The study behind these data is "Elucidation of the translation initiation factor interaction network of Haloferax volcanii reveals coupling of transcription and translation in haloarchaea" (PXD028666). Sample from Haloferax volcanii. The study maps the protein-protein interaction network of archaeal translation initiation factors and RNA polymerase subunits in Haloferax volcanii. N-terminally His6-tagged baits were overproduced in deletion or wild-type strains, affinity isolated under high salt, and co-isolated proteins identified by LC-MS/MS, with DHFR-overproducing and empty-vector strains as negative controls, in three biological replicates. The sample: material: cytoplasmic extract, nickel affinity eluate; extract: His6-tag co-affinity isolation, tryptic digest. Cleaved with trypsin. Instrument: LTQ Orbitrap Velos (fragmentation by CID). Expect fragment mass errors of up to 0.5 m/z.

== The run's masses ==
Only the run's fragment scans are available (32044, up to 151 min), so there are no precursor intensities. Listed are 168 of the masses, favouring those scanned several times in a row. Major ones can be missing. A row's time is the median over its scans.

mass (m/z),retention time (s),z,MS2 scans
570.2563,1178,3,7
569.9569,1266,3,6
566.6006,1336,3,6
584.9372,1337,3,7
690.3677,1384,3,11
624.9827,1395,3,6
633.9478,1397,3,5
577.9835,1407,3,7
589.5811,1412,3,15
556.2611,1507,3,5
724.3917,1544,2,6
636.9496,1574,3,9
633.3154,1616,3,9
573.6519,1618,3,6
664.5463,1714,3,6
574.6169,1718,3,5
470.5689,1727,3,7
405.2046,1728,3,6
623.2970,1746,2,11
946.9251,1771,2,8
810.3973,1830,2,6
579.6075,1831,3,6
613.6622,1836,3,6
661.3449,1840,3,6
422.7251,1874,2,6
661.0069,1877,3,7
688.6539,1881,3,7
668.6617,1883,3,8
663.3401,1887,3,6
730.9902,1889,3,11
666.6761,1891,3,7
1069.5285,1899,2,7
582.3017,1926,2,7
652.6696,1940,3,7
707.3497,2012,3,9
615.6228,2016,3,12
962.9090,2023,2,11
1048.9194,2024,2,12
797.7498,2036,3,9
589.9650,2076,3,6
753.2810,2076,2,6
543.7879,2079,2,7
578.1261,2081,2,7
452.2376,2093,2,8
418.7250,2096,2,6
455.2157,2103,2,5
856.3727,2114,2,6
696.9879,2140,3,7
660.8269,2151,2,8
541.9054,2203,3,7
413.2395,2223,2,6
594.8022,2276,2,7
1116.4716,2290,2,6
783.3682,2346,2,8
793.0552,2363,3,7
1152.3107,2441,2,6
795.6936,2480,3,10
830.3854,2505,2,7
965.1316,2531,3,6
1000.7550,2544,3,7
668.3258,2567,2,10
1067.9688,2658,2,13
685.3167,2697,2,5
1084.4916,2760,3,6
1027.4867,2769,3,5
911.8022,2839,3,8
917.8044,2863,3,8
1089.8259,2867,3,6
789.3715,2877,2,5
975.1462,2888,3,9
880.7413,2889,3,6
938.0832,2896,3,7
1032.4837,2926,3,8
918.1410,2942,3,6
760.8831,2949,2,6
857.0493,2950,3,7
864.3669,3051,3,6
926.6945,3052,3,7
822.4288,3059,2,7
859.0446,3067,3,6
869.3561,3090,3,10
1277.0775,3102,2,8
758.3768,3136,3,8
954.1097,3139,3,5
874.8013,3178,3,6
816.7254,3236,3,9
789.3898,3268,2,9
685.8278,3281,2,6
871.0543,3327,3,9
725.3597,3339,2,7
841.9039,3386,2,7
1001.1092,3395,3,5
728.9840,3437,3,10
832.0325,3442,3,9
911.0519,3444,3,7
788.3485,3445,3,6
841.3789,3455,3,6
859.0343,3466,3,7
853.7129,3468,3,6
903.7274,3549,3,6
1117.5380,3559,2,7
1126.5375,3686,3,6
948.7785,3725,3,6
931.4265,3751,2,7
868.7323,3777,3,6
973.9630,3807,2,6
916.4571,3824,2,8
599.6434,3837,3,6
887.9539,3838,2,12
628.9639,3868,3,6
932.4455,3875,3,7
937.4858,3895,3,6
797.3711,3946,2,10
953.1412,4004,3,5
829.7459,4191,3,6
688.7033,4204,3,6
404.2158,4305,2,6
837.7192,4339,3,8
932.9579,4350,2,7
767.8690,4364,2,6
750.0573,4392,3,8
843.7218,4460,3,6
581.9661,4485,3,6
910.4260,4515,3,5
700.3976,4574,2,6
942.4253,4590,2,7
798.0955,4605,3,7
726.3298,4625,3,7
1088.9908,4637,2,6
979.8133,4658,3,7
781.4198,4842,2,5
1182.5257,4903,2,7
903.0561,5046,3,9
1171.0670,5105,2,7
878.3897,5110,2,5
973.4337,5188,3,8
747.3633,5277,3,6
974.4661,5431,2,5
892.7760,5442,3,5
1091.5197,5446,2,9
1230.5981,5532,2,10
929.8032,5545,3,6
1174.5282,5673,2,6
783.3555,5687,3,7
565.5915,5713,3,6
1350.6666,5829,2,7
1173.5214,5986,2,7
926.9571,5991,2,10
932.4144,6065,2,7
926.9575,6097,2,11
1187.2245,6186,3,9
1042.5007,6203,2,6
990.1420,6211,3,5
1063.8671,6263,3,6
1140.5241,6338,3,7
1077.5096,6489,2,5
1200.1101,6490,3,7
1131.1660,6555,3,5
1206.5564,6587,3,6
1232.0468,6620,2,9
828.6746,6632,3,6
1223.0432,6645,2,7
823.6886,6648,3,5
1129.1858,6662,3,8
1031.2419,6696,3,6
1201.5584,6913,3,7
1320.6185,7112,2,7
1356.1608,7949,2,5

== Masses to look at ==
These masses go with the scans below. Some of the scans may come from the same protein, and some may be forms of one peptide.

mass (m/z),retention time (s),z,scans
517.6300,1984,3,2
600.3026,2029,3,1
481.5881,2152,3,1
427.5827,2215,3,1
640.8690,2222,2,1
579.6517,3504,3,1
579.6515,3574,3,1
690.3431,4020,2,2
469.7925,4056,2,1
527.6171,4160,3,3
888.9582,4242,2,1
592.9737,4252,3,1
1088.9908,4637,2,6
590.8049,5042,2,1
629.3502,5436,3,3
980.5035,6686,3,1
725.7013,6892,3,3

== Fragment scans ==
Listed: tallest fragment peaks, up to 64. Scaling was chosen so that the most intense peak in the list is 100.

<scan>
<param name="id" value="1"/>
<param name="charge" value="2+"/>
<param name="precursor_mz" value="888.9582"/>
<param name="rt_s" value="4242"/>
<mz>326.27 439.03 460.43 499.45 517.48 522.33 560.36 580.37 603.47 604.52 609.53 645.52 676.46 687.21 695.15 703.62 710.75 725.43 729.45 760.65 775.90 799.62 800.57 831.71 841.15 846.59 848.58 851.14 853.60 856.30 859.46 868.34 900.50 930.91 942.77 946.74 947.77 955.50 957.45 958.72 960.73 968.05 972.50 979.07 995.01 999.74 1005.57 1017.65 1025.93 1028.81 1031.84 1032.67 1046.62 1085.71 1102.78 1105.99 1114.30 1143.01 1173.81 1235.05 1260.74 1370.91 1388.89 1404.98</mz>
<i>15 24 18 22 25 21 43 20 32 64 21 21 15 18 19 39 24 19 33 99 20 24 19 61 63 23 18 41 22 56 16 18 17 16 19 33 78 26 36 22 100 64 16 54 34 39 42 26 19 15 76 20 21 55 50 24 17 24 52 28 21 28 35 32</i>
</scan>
Top candidate: NTSASTLAAEAGVSGATIR
Confidence: confident, 99%
Identified fragments:
460.43	y4
517.48	y5
604.52	y6
703.62	y7
760.65	y8
831.71	y9
960.73	y10
1031.84	y11
1102.78	y12
946.74	b10
1017.65	b11
1173.81	b13
1260.74	b14
1388.89	b16
499.45	y5-H2O
799.62	b9-H2O
1370.91	b16-H2O
1032.67	y11+i

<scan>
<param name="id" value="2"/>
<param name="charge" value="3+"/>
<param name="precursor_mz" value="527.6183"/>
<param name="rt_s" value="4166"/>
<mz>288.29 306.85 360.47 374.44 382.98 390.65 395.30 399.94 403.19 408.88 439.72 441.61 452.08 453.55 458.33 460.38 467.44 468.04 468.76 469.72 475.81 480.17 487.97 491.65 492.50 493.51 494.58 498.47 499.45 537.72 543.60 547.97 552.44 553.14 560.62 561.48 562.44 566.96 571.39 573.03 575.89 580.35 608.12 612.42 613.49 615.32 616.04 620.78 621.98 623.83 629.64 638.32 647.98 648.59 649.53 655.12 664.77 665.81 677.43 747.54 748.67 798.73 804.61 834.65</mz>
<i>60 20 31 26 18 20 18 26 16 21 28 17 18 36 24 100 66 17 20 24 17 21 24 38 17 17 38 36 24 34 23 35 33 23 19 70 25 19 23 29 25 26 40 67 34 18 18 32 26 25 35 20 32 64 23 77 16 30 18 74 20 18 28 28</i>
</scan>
Top candidate: NLHVLAVGESTGDLR
Confidence: confident, 99%
Identified fragments:
288.29	y2
460.38	y4
834.65	y8
677.43	y13^2
747.54	b7
374.44	b7^2
804.61	b8
403.19	y3 or b8^2
467.44	y9^2 or b9^2
561.48	y5 or b11^2
648.59	y6 or b6
748.67	b7+i

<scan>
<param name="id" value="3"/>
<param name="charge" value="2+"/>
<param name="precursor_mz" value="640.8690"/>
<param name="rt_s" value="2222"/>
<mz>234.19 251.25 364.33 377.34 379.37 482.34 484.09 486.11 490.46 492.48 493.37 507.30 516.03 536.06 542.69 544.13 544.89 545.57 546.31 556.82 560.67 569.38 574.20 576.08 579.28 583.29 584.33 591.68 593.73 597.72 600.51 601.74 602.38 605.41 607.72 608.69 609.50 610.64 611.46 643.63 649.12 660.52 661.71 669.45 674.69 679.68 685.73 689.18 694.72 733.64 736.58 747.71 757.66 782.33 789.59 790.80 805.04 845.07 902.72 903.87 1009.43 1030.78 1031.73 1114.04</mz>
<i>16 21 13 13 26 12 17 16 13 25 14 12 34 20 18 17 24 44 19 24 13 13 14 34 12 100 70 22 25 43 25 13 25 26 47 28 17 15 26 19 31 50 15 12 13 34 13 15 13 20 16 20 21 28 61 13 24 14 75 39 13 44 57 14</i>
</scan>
Top candidate: IHKLEDSGIIR
Confidence: confident, 99%
Identified fragments:
545.57	y5
660.52	y6
789.59	y7
902.72	y8
1030.78	y9
516.03	y9^2
251.25	b2
379.37	b3
492.48	b4
736.58	b6
661.71	y6+i
903.87	y8+i

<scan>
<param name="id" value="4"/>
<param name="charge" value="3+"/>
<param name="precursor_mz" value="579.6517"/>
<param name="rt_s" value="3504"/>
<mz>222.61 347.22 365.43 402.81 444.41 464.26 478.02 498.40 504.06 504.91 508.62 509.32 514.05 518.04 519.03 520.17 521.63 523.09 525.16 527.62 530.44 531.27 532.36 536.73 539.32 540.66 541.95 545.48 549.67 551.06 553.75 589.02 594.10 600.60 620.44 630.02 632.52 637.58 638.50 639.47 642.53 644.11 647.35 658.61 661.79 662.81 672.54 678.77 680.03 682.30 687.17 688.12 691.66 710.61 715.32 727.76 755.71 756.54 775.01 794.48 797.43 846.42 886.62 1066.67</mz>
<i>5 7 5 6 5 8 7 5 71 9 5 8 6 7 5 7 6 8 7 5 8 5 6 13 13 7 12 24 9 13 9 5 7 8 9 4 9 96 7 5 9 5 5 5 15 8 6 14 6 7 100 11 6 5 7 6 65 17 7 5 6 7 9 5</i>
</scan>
Top candidate: NLHVLAVGESTGDLRR
Confidence: probable, 90%
Identified fragments:
444.41	y3
545.48	y10^2
637.58	y12^2
687.17	y13^2
755.71	y14^2
504.06	y14^3
541.95	y15^3
464.26	b4
647.35	b13^2
347.22	b3-H2O
620.44	a6

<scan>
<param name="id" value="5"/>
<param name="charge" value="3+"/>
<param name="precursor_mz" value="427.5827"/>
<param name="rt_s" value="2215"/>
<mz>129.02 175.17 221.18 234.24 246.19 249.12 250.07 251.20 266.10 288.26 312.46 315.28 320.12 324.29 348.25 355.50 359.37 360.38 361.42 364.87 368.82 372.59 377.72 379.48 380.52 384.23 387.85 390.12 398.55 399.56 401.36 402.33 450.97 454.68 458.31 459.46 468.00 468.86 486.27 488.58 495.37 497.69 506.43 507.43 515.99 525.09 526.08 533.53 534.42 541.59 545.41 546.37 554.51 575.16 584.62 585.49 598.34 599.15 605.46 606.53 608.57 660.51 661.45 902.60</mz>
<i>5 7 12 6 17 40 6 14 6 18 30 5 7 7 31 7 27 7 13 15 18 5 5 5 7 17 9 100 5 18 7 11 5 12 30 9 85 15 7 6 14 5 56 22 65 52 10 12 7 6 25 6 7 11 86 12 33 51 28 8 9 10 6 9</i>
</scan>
Same neutral mass as scan 3, in a different charge state and at about the same time. Shared peaks include that scan's b2, b3, y5, y6, y8 and y9^2.
Top candidate: IHKLEDSGIIR
Confidence: confident, 99%
Identified fragments:
175.17	y1
288.26	y2
401.36	y3
458.31	y4
545.41	y5
660.51	y6
902.60	y8
515.99	y9^2
584.62	y10^2
390.12	y10^3
251.20	b2
379.48	b3
368.82	b6^2
361.42	b3-H2O
384.23	y3-NH3 or y10-H2O^3
459.46	y4+i
546.37	y5+i

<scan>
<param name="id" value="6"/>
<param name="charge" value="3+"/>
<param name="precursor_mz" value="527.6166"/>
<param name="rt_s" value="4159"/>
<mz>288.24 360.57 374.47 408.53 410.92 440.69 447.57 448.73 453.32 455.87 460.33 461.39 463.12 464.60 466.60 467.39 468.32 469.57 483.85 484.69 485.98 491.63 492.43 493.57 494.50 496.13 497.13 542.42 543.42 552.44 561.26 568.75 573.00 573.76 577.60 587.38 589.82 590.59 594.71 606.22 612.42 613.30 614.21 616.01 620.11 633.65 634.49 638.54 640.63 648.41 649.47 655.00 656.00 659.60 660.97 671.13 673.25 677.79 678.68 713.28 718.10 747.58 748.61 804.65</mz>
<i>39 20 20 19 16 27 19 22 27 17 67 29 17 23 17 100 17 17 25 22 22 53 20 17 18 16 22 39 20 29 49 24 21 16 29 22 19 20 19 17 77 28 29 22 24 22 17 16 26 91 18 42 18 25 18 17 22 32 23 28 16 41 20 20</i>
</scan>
Same precursor as scan 2 and at about the same time. The peaks in common include that scan's b7, b7^2, y2, y4 and y13^2.
Top candidate: NLHVLAVGESTGDLR
Confidence: confident, 99%
Identified fragments:
288.24	y2
460.33	y4
677.79	y13^2
747.58	b7
374.47	b7^2
467.39	y9^2 or b9^2
561.26	y5 or b11^2
648.41	y6 or b6
461.39	y4+i
748.61	b7+i

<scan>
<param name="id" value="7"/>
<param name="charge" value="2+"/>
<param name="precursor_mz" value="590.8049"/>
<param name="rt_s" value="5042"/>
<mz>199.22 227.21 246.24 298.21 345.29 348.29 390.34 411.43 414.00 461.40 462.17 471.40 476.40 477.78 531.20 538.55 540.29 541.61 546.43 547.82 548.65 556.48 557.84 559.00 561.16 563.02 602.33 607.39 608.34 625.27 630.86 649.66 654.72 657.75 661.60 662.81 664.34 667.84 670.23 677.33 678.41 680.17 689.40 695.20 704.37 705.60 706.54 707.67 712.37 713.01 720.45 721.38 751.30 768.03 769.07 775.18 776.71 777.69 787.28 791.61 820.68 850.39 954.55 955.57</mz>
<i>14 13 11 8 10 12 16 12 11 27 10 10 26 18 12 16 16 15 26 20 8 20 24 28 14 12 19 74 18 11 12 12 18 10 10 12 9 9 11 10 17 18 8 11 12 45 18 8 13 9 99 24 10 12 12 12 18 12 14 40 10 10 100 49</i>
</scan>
Top candidate: ILYALMDDAR
Confidence: confident, 99%
Identified fragments:
246.24	y2
476.40	y4
607.39	y5
720.45	y6
791.61	y7
954.55	y8
227.21	b2
390.34	b3
461.40	b4
705.60	b6
556.48	b5-H2O
199.22	a2
608.34	y5+i
706.54	b6+i
721.38	y6+i
955.57	y8+i

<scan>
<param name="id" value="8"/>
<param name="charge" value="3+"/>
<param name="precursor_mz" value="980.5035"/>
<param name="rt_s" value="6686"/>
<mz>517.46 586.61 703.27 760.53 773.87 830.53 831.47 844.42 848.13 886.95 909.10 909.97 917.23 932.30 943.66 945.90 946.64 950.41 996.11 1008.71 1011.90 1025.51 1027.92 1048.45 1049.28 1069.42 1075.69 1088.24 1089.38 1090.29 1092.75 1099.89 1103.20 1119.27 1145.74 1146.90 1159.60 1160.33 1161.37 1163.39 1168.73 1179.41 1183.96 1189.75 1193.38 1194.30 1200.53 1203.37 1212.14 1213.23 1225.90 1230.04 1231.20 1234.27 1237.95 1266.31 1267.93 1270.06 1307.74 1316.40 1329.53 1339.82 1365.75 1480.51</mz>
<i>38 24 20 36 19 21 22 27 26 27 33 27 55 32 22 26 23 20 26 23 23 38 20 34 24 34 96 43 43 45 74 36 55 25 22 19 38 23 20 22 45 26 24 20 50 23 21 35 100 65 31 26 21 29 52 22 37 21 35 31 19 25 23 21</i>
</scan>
Top candidate: no peptide assigned

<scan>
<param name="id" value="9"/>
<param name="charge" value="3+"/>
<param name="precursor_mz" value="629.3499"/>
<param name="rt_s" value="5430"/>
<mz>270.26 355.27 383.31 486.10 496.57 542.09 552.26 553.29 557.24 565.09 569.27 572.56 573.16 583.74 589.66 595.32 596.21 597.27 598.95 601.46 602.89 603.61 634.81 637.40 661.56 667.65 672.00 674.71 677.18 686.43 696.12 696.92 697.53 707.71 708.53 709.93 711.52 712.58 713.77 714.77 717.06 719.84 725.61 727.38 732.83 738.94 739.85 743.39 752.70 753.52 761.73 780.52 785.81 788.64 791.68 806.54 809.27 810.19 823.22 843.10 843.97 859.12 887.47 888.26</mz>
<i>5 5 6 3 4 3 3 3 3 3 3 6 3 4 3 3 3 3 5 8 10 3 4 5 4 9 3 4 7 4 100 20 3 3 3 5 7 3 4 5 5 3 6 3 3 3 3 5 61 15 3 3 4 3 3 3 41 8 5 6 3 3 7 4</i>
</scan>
Top candidate: IGVLIGEGGSTLREIESR
Confidence: probable, 90%
Identified fragments:
602.89	y11^2
667.65	y12^2
696.12	y13^2
752.70	y14^2
809.27	y15^2
270.26	b3
383.31	b4
553.29	b6

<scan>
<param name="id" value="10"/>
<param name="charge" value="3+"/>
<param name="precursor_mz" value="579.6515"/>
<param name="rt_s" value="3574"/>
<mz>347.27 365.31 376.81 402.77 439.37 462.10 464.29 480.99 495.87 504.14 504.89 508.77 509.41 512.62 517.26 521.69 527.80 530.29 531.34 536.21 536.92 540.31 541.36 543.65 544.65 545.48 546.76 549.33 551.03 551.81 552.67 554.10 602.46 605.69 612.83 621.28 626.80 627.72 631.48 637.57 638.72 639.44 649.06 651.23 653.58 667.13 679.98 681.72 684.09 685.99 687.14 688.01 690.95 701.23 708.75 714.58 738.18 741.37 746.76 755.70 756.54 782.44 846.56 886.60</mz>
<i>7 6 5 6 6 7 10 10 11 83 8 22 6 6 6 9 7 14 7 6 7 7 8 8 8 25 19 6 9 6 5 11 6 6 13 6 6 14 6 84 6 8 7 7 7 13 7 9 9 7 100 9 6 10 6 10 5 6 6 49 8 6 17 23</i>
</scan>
The same precursor as scan 4. Recurring here: scan 4's b4, y10^2, y12^2, y13^2, y14^2 and y14^3.
Top candidate: NLHVLAVGESTGDLRR
Confidence: probable, 90%
Identified fragments:
495.87	y9^2
545.48	y10^2
637.57	y12^2
687.14	y13^2
755.70	y14^2
504.14	y14^3
365.31	b3
464.29	b4

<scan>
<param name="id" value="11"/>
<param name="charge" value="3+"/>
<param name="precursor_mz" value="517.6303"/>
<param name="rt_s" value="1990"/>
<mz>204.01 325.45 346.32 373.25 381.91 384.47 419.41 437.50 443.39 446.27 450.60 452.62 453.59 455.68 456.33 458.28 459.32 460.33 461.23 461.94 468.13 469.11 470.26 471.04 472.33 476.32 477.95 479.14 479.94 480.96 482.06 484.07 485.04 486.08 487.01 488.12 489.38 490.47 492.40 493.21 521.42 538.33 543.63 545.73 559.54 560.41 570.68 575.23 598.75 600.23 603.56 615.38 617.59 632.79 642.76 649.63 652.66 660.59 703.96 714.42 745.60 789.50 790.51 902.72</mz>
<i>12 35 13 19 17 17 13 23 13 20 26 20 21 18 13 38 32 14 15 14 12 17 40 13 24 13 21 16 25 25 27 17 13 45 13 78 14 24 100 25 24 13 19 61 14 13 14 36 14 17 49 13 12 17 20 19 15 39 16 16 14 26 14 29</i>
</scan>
Against scan 5, the neutral mass is about 270.14 Da heavier. Recurring here: scan 5's y4, y5, y6 and y8. Shifted by that mass: scan 5's b2 to 521.42 (b4 here), b3 to 649.63 (b5 here).
Top candidate: NRIHKLEDSGIIR
Confidence: confident, 99%
Identified fragments:
458.28	y4
545.73	y5
660.59	y6
789.50	y7
902.72	y8
521.42	b4
649.63	b5
325.45	b5^2
381.91	b6^2
790.51	y7+i

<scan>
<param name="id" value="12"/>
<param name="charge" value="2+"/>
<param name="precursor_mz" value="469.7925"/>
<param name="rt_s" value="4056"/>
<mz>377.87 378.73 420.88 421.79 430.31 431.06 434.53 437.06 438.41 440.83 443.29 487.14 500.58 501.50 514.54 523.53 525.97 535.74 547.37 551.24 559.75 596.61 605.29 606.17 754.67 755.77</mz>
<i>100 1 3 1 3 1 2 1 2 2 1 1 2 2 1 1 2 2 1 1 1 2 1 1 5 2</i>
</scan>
Top candidate: AIPGVINVR
Confidence: probable, 90%
Identified fragments:
501.50	y4
754.67	y7
377.87	y7^2
755.77	y7+i

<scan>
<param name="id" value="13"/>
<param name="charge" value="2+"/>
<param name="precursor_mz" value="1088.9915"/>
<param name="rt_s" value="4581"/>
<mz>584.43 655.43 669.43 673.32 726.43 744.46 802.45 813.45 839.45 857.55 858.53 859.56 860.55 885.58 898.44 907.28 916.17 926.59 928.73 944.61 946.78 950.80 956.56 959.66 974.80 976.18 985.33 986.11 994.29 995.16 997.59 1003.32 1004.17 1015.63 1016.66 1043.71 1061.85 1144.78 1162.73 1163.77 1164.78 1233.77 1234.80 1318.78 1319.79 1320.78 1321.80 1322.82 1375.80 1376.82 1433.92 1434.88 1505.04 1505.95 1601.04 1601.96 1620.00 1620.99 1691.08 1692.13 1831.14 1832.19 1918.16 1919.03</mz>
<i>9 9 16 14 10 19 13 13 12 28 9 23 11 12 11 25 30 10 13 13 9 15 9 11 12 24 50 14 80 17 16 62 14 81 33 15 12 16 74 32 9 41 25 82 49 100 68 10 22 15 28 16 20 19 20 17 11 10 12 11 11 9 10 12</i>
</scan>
Top candidate: AGGDADADALSAFRGPQTESSPG
Confidence: confident, 99%
Identified fragments:
802.45	y8
859.56	y9
1162.73	y11
1233.77	y12
1320.78	y13
1433.92	y14
1505.04	y15
1620.00	y16
1691.08	y17
673.32	b8
744.46	b9
857.55	b10
944.61	b11
1318.78	b14
1375.80	b15
1601.04	b17
1831.14	b19
916.17	b19^2
1918.16	b20
959.66	b20^2
1003.32	b21^2
655.43	b8-H2O
726.43	b9-H2O
839.45	b10-H2O
926.59	b11-H2O
997.59	b12-H2O
1015.63	y10 or b12
1144.78	y11-H2O or b13-H2O
858.53	b10+i
860.55	y9+i
1163.77	y11+i
1234.80	y12+i
1319.79	b14+i
1321.80	y13+i
1376.82	b15+i
1434.88	y14+i
1505.95	y15+i
1620.99	y16+i
1692.13	y17+i
1832.19	b19+i
1919.03	b20+i

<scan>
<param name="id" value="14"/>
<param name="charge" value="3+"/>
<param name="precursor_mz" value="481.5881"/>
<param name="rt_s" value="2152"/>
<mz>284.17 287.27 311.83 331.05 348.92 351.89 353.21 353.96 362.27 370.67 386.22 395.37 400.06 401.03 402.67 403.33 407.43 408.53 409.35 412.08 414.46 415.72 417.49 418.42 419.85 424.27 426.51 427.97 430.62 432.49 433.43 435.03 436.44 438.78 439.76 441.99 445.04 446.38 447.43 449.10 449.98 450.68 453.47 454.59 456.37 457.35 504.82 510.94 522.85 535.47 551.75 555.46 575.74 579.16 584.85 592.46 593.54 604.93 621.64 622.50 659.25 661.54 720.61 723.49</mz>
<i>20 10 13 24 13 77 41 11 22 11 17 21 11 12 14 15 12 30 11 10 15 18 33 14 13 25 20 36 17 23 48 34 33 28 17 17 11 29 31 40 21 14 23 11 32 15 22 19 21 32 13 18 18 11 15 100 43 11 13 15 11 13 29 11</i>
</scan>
Top candidate: none found

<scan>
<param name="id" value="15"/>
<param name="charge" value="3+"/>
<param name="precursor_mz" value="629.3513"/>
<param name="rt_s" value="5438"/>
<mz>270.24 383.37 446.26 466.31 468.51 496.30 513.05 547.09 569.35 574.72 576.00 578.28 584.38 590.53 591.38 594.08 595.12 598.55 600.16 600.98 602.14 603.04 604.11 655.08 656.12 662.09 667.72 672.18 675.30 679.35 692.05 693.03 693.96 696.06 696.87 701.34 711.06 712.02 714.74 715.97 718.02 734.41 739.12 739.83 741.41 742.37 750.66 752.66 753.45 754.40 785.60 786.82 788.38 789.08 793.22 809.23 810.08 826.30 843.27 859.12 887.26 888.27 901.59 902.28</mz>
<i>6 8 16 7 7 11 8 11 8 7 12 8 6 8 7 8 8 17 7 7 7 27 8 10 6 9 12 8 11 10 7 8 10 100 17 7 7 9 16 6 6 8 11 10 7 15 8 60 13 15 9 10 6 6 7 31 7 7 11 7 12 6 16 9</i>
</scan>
The same precursor as scan 9 and at about the same time. The peaks in common include scan 9's b3, y11^2, y12^2, y13^2, y14^2 and y15^2.
Top candidate: IGVLIGEGGSTLREIESR
Confidence: confident, 99%
Identified fragments:
902.28	y7
603.04	y11^2
667.72	y12^2
696.06	y13^2
752.66	y14^2
809.23	y15^2
887.26	y17^2
270.24	b3
496.30	b5
692.05	b14^2
383.37	b4 or y10^3

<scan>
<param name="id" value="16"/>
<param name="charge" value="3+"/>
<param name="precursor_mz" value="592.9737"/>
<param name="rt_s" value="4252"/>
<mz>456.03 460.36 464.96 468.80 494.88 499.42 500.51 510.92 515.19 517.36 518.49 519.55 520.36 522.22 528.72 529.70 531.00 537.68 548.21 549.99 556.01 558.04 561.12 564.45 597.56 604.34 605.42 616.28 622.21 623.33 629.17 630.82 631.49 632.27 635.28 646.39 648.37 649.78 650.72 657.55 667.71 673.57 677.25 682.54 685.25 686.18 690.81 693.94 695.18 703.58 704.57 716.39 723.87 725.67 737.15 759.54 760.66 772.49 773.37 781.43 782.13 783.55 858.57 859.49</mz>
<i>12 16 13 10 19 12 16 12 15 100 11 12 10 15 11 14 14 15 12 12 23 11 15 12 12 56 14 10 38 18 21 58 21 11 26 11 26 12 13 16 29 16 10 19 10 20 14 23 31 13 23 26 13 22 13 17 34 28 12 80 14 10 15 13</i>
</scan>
The same neutral mass as scan 1, at another charge and at about the same time. Shared peaks include that scan's y4, y5, y6, y7 and y8.
Top candidate: NTSASTLAAEAGVSGATIR
Confidence: probable, 90%
Identified fragments:
460.36	y4
517.36	y5
604.34	y6
703.58	y7
760.66	y8
781.43	y17^2
630.82	b14^2
695.18	b16^2
518.49	y5+i
605.42	y6+i

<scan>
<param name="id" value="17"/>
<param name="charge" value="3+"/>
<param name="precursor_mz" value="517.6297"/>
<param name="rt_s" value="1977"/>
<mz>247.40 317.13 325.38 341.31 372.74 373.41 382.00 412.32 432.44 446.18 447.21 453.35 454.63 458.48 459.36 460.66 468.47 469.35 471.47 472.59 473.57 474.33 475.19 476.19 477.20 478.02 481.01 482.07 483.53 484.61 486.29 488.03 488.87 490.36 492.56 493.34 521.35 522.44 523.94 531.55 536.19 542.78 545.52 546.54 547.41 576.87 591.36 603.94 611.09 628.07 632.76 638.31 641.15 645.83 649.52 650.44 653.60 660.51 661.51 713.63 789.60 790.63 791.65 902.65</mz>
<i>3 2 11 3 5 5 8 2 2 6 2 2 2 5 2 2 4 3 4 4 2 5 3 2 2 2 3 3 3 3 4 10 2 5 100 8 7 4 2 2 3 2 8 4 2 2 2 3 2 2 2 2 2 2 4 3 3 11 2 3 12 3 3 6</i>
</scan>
Same precursor as scan 11 and at about the same time. Recurring here: that scan's b4, b5, b5^2, y4, y5, y6, y7 and y8.
Top candidate: NRIHKLEDSGIIR
Confidence: confident, 99%
Identified fragments:
458.48	y4
545.52	y5
660.51	y6
789.60	y7
902.65	y8
521.35	b4
649.52	b5
325.38	b5^2
459.36	y4+i
546.54	y5+i
661.51	y6+i
790.63	y7+i

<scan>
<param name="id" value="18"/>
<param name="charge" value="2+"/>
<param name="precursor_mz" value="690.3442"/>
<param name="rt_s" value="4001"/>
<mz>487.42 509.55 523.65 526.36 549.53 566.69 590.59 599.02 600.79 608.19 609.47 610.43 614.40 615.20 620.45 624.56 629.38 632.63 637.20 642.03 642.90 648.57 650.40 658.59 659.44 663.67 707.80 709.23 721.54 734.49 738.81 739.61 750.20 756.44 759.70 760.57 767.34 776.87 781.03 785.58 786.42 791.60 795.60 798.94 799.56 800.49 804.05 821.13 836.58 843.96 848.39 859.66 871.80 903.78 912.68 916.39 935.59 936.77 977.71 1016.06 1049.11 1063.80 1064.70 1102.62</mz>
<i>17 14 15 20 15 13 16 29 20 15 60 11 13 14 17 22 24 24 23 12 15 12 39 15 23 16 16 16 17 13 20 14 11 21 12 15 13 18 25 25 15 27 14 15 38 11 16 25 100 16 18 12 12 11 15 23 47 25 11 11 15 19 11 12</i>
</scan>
Top candidate: GSTAQVDFELAGGK
Confidence: probable, 90%
Identified fragments:
721.54	y7
836.58	y8
935.59	y9
1063.80	y10
659.44	b7
609.47	y12-H2O^2
526.36	b6-H2O
1102.62	b11-NH3
936.77	y9+i
1064.70	y10+i

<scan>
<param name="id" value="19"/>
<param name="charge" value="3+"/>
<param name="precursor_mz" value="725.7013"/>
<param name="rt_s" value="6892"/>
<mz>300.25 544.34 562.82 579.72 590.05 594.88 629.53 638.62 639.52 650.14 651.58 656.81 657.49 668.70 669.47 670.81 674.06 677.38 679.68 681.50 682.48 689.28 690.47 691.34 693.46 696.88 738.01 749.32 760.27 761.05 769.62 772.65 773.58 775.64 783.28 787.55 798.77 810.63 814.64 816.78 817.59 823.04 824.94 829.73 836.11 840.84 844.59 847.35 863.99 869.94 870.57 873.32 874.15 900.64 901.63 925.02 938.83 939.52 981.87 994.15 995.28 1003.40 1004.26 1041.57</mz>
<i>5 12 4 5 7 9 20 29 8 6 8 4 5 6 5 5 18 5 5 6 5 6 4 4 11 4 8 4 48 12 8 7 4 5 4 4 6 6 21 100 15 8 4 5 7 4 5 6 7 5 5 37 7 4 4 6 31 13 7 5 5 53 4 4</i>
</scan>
Top candidate: AVEMILDGAPHGAVYSFLER
Confidence: confident, 99%
Identified fragments:
651.58	y5
814.64	y6
590.05	y10^2
638.62	y11^2
674.06	y12^2
760.27	y14^2
816.78	y15^2
873.32	y16^2
938.83	y17^2
1003.40	y18^2
300.25	b3
544.34	b5
657.49	b6
772.65	b7
829.73	b8
900.64	b9
693.46	y13-H2O^2
629.53	a6 or y11-H2O^2
773.58	b7+i

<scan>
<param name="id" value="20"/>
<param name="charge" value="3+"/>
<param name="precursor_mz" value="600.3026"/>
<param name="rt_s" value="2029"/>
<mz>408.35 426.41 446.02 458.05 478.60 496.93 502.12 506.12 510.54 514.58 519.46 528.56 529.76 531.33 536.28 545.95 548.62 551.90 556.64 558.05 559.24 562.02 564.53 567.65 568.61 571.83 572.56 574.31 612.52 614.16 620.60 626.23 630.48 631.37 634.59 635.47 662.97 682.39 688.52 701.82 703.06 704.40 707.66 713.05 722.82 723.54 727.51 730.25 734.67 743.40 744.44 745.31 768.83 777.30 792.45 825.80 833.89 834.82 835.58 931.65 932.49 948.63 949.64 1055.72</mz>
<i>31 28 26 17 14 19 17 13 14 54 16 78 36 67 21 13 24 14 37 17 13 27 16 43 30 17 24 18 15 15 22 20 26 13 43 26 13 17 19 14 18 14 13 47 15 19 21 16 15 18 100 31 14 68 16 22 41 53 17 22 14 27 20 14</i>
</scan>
Top candidate: KHNELTQGFNVRQNN
Confidence: confident, 99%
Identified fragments:
531.33	y4
630.48	y5
744.44	y6
948.63	y8
723.54	b6
426.41	b7^2
1055.72	b9
528.56	b9^2
713.05	b12^2
777.30	b13^2
833.89	b14^2
556.64	b14^3
631.37	y5+i
745.31	y6+i
949.64	y8+i

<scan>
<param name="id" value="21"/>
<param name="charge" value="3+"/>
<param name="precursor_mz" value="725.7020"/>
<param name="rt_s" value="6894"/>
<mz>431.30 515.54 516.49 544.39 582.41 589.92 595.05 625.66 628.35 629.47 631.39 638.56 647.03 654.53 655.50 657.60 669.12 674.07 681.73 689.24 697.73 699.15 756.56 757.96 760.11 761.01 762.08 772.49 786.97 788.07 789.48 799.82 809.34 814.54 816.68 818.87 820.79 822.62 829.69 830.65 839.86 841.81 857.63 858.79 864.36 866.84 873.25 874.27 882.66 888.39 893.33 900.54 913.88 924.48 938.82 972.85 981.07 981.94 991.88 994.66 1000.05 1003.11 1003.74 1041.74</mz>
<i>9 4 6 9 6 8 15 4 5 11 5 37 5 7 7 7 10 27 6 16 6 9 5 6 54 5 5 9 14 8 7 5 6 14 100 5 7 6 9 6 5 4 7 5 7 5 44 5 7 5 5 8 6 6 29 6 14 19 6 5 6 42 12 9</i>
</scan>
Same precursor as scan 19 and at about the same time. Recurring here: scan 19's y10^2, y11^2, y12^2, y14^2, y15^2, y16^2, y17^2 and y18^2.
Top candidate: AVEMILDGAPHGAVYSFLER
Confidence: confident, 99%
Identified fragments:
814.54	y6
1041.74	y9
589.92	y10^2
638.56	y11^2
674.07	y12^2
760.11	y14^2
816.68	y15^2
873.25	y16^2
938.82	y17^2
1003.11	y18^2
669.12	y18^3
431.30	b4
544.39	b5
657.60	b6
772.49	b7
900.54	b9
629.47	a6 or y11-H2O^2

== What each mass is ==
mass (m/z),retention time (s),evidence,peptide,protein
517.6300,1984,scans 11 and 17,NRIHKLEDSGIIR,AsnC family transcriptional regulator (A0A8T5CBP0)
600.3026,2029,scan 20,KHNELTQGFNVRQNN,RNA-processing protein (A0A6C0UMS7)
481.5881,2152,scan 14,unassigned,-
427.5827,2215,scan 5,IHKLEDSGIIR,AsnC family transcriptional regulator (A0A8T5CBP0)
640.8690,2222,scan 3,IHKLEDSGIIR,AsnC family transcriptional regulator (A0A8T5CBP0)
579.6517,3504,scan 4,NLHVLAVGESTGDLRR,AsnC family transcriptional regulator (A0A8T5CBP0)
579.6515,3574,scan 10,NLHVLAVGESTGDLRR,AsnC family transcriptional regulator (A0A8T5CBP0)
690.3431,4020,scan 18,GSTAQVDFELAGGK,AsnC family transcriptional regulator (A0A8T5CBP0)
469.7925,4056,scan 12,AIPGVINVR,AsnC family transcriptional regulator (A0A8T5CBP0)
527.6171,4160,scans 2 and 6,NLHVLAVGESTGDLR,AsnC family transcriptional regulator (A0A8T5CBP0)
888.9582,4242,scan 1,NTSASTLAAEAGVSGATIR,AsnC family transcriptional regulator (A0A8T5CBP0)
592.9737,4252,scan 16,NTSASTLAAEAGVSGATIR,AsnC family transcriptional regulator (A0A8T5CBP0)
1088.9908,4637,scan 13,AGGDADADALSAFRGPQTESSPG,AsnC family transcriptional regulator (A0A8T5CBP0)
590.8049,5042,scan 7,ILYALMDDAR,AsnC family transcriptional regulator (A0A8T5CBP0)
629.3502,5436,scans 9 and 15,IGVLIGEGGSTLREIESR,RNA-processing protein (A0A6C0UMS7)
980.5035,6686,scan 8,unassigned,-
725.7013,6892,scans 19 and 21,AVEMILDGAPHGAVYSFLER,RNA-processing protein (A0A6C0UMS7)

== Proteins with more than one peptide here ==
- Scans 1, 2, 3, 4, 5, 6, 7, 10, 11, 12, 13, 16, 17 and 18: 9 peptides of AsnC family transcriptional regulator (JK351_05665, A0A8T5CBP0). These scans cover residues 17-72, 95-103, 111-126 and 239-261 of its 261 residues.
- Scans 9, 15, 19, 20 and 21: 3 peptides of RNA-processing protein (FQA18_10295, A0A6C0UMS7). These scans cover residues 11-28 and 146-180 of its 180 residues.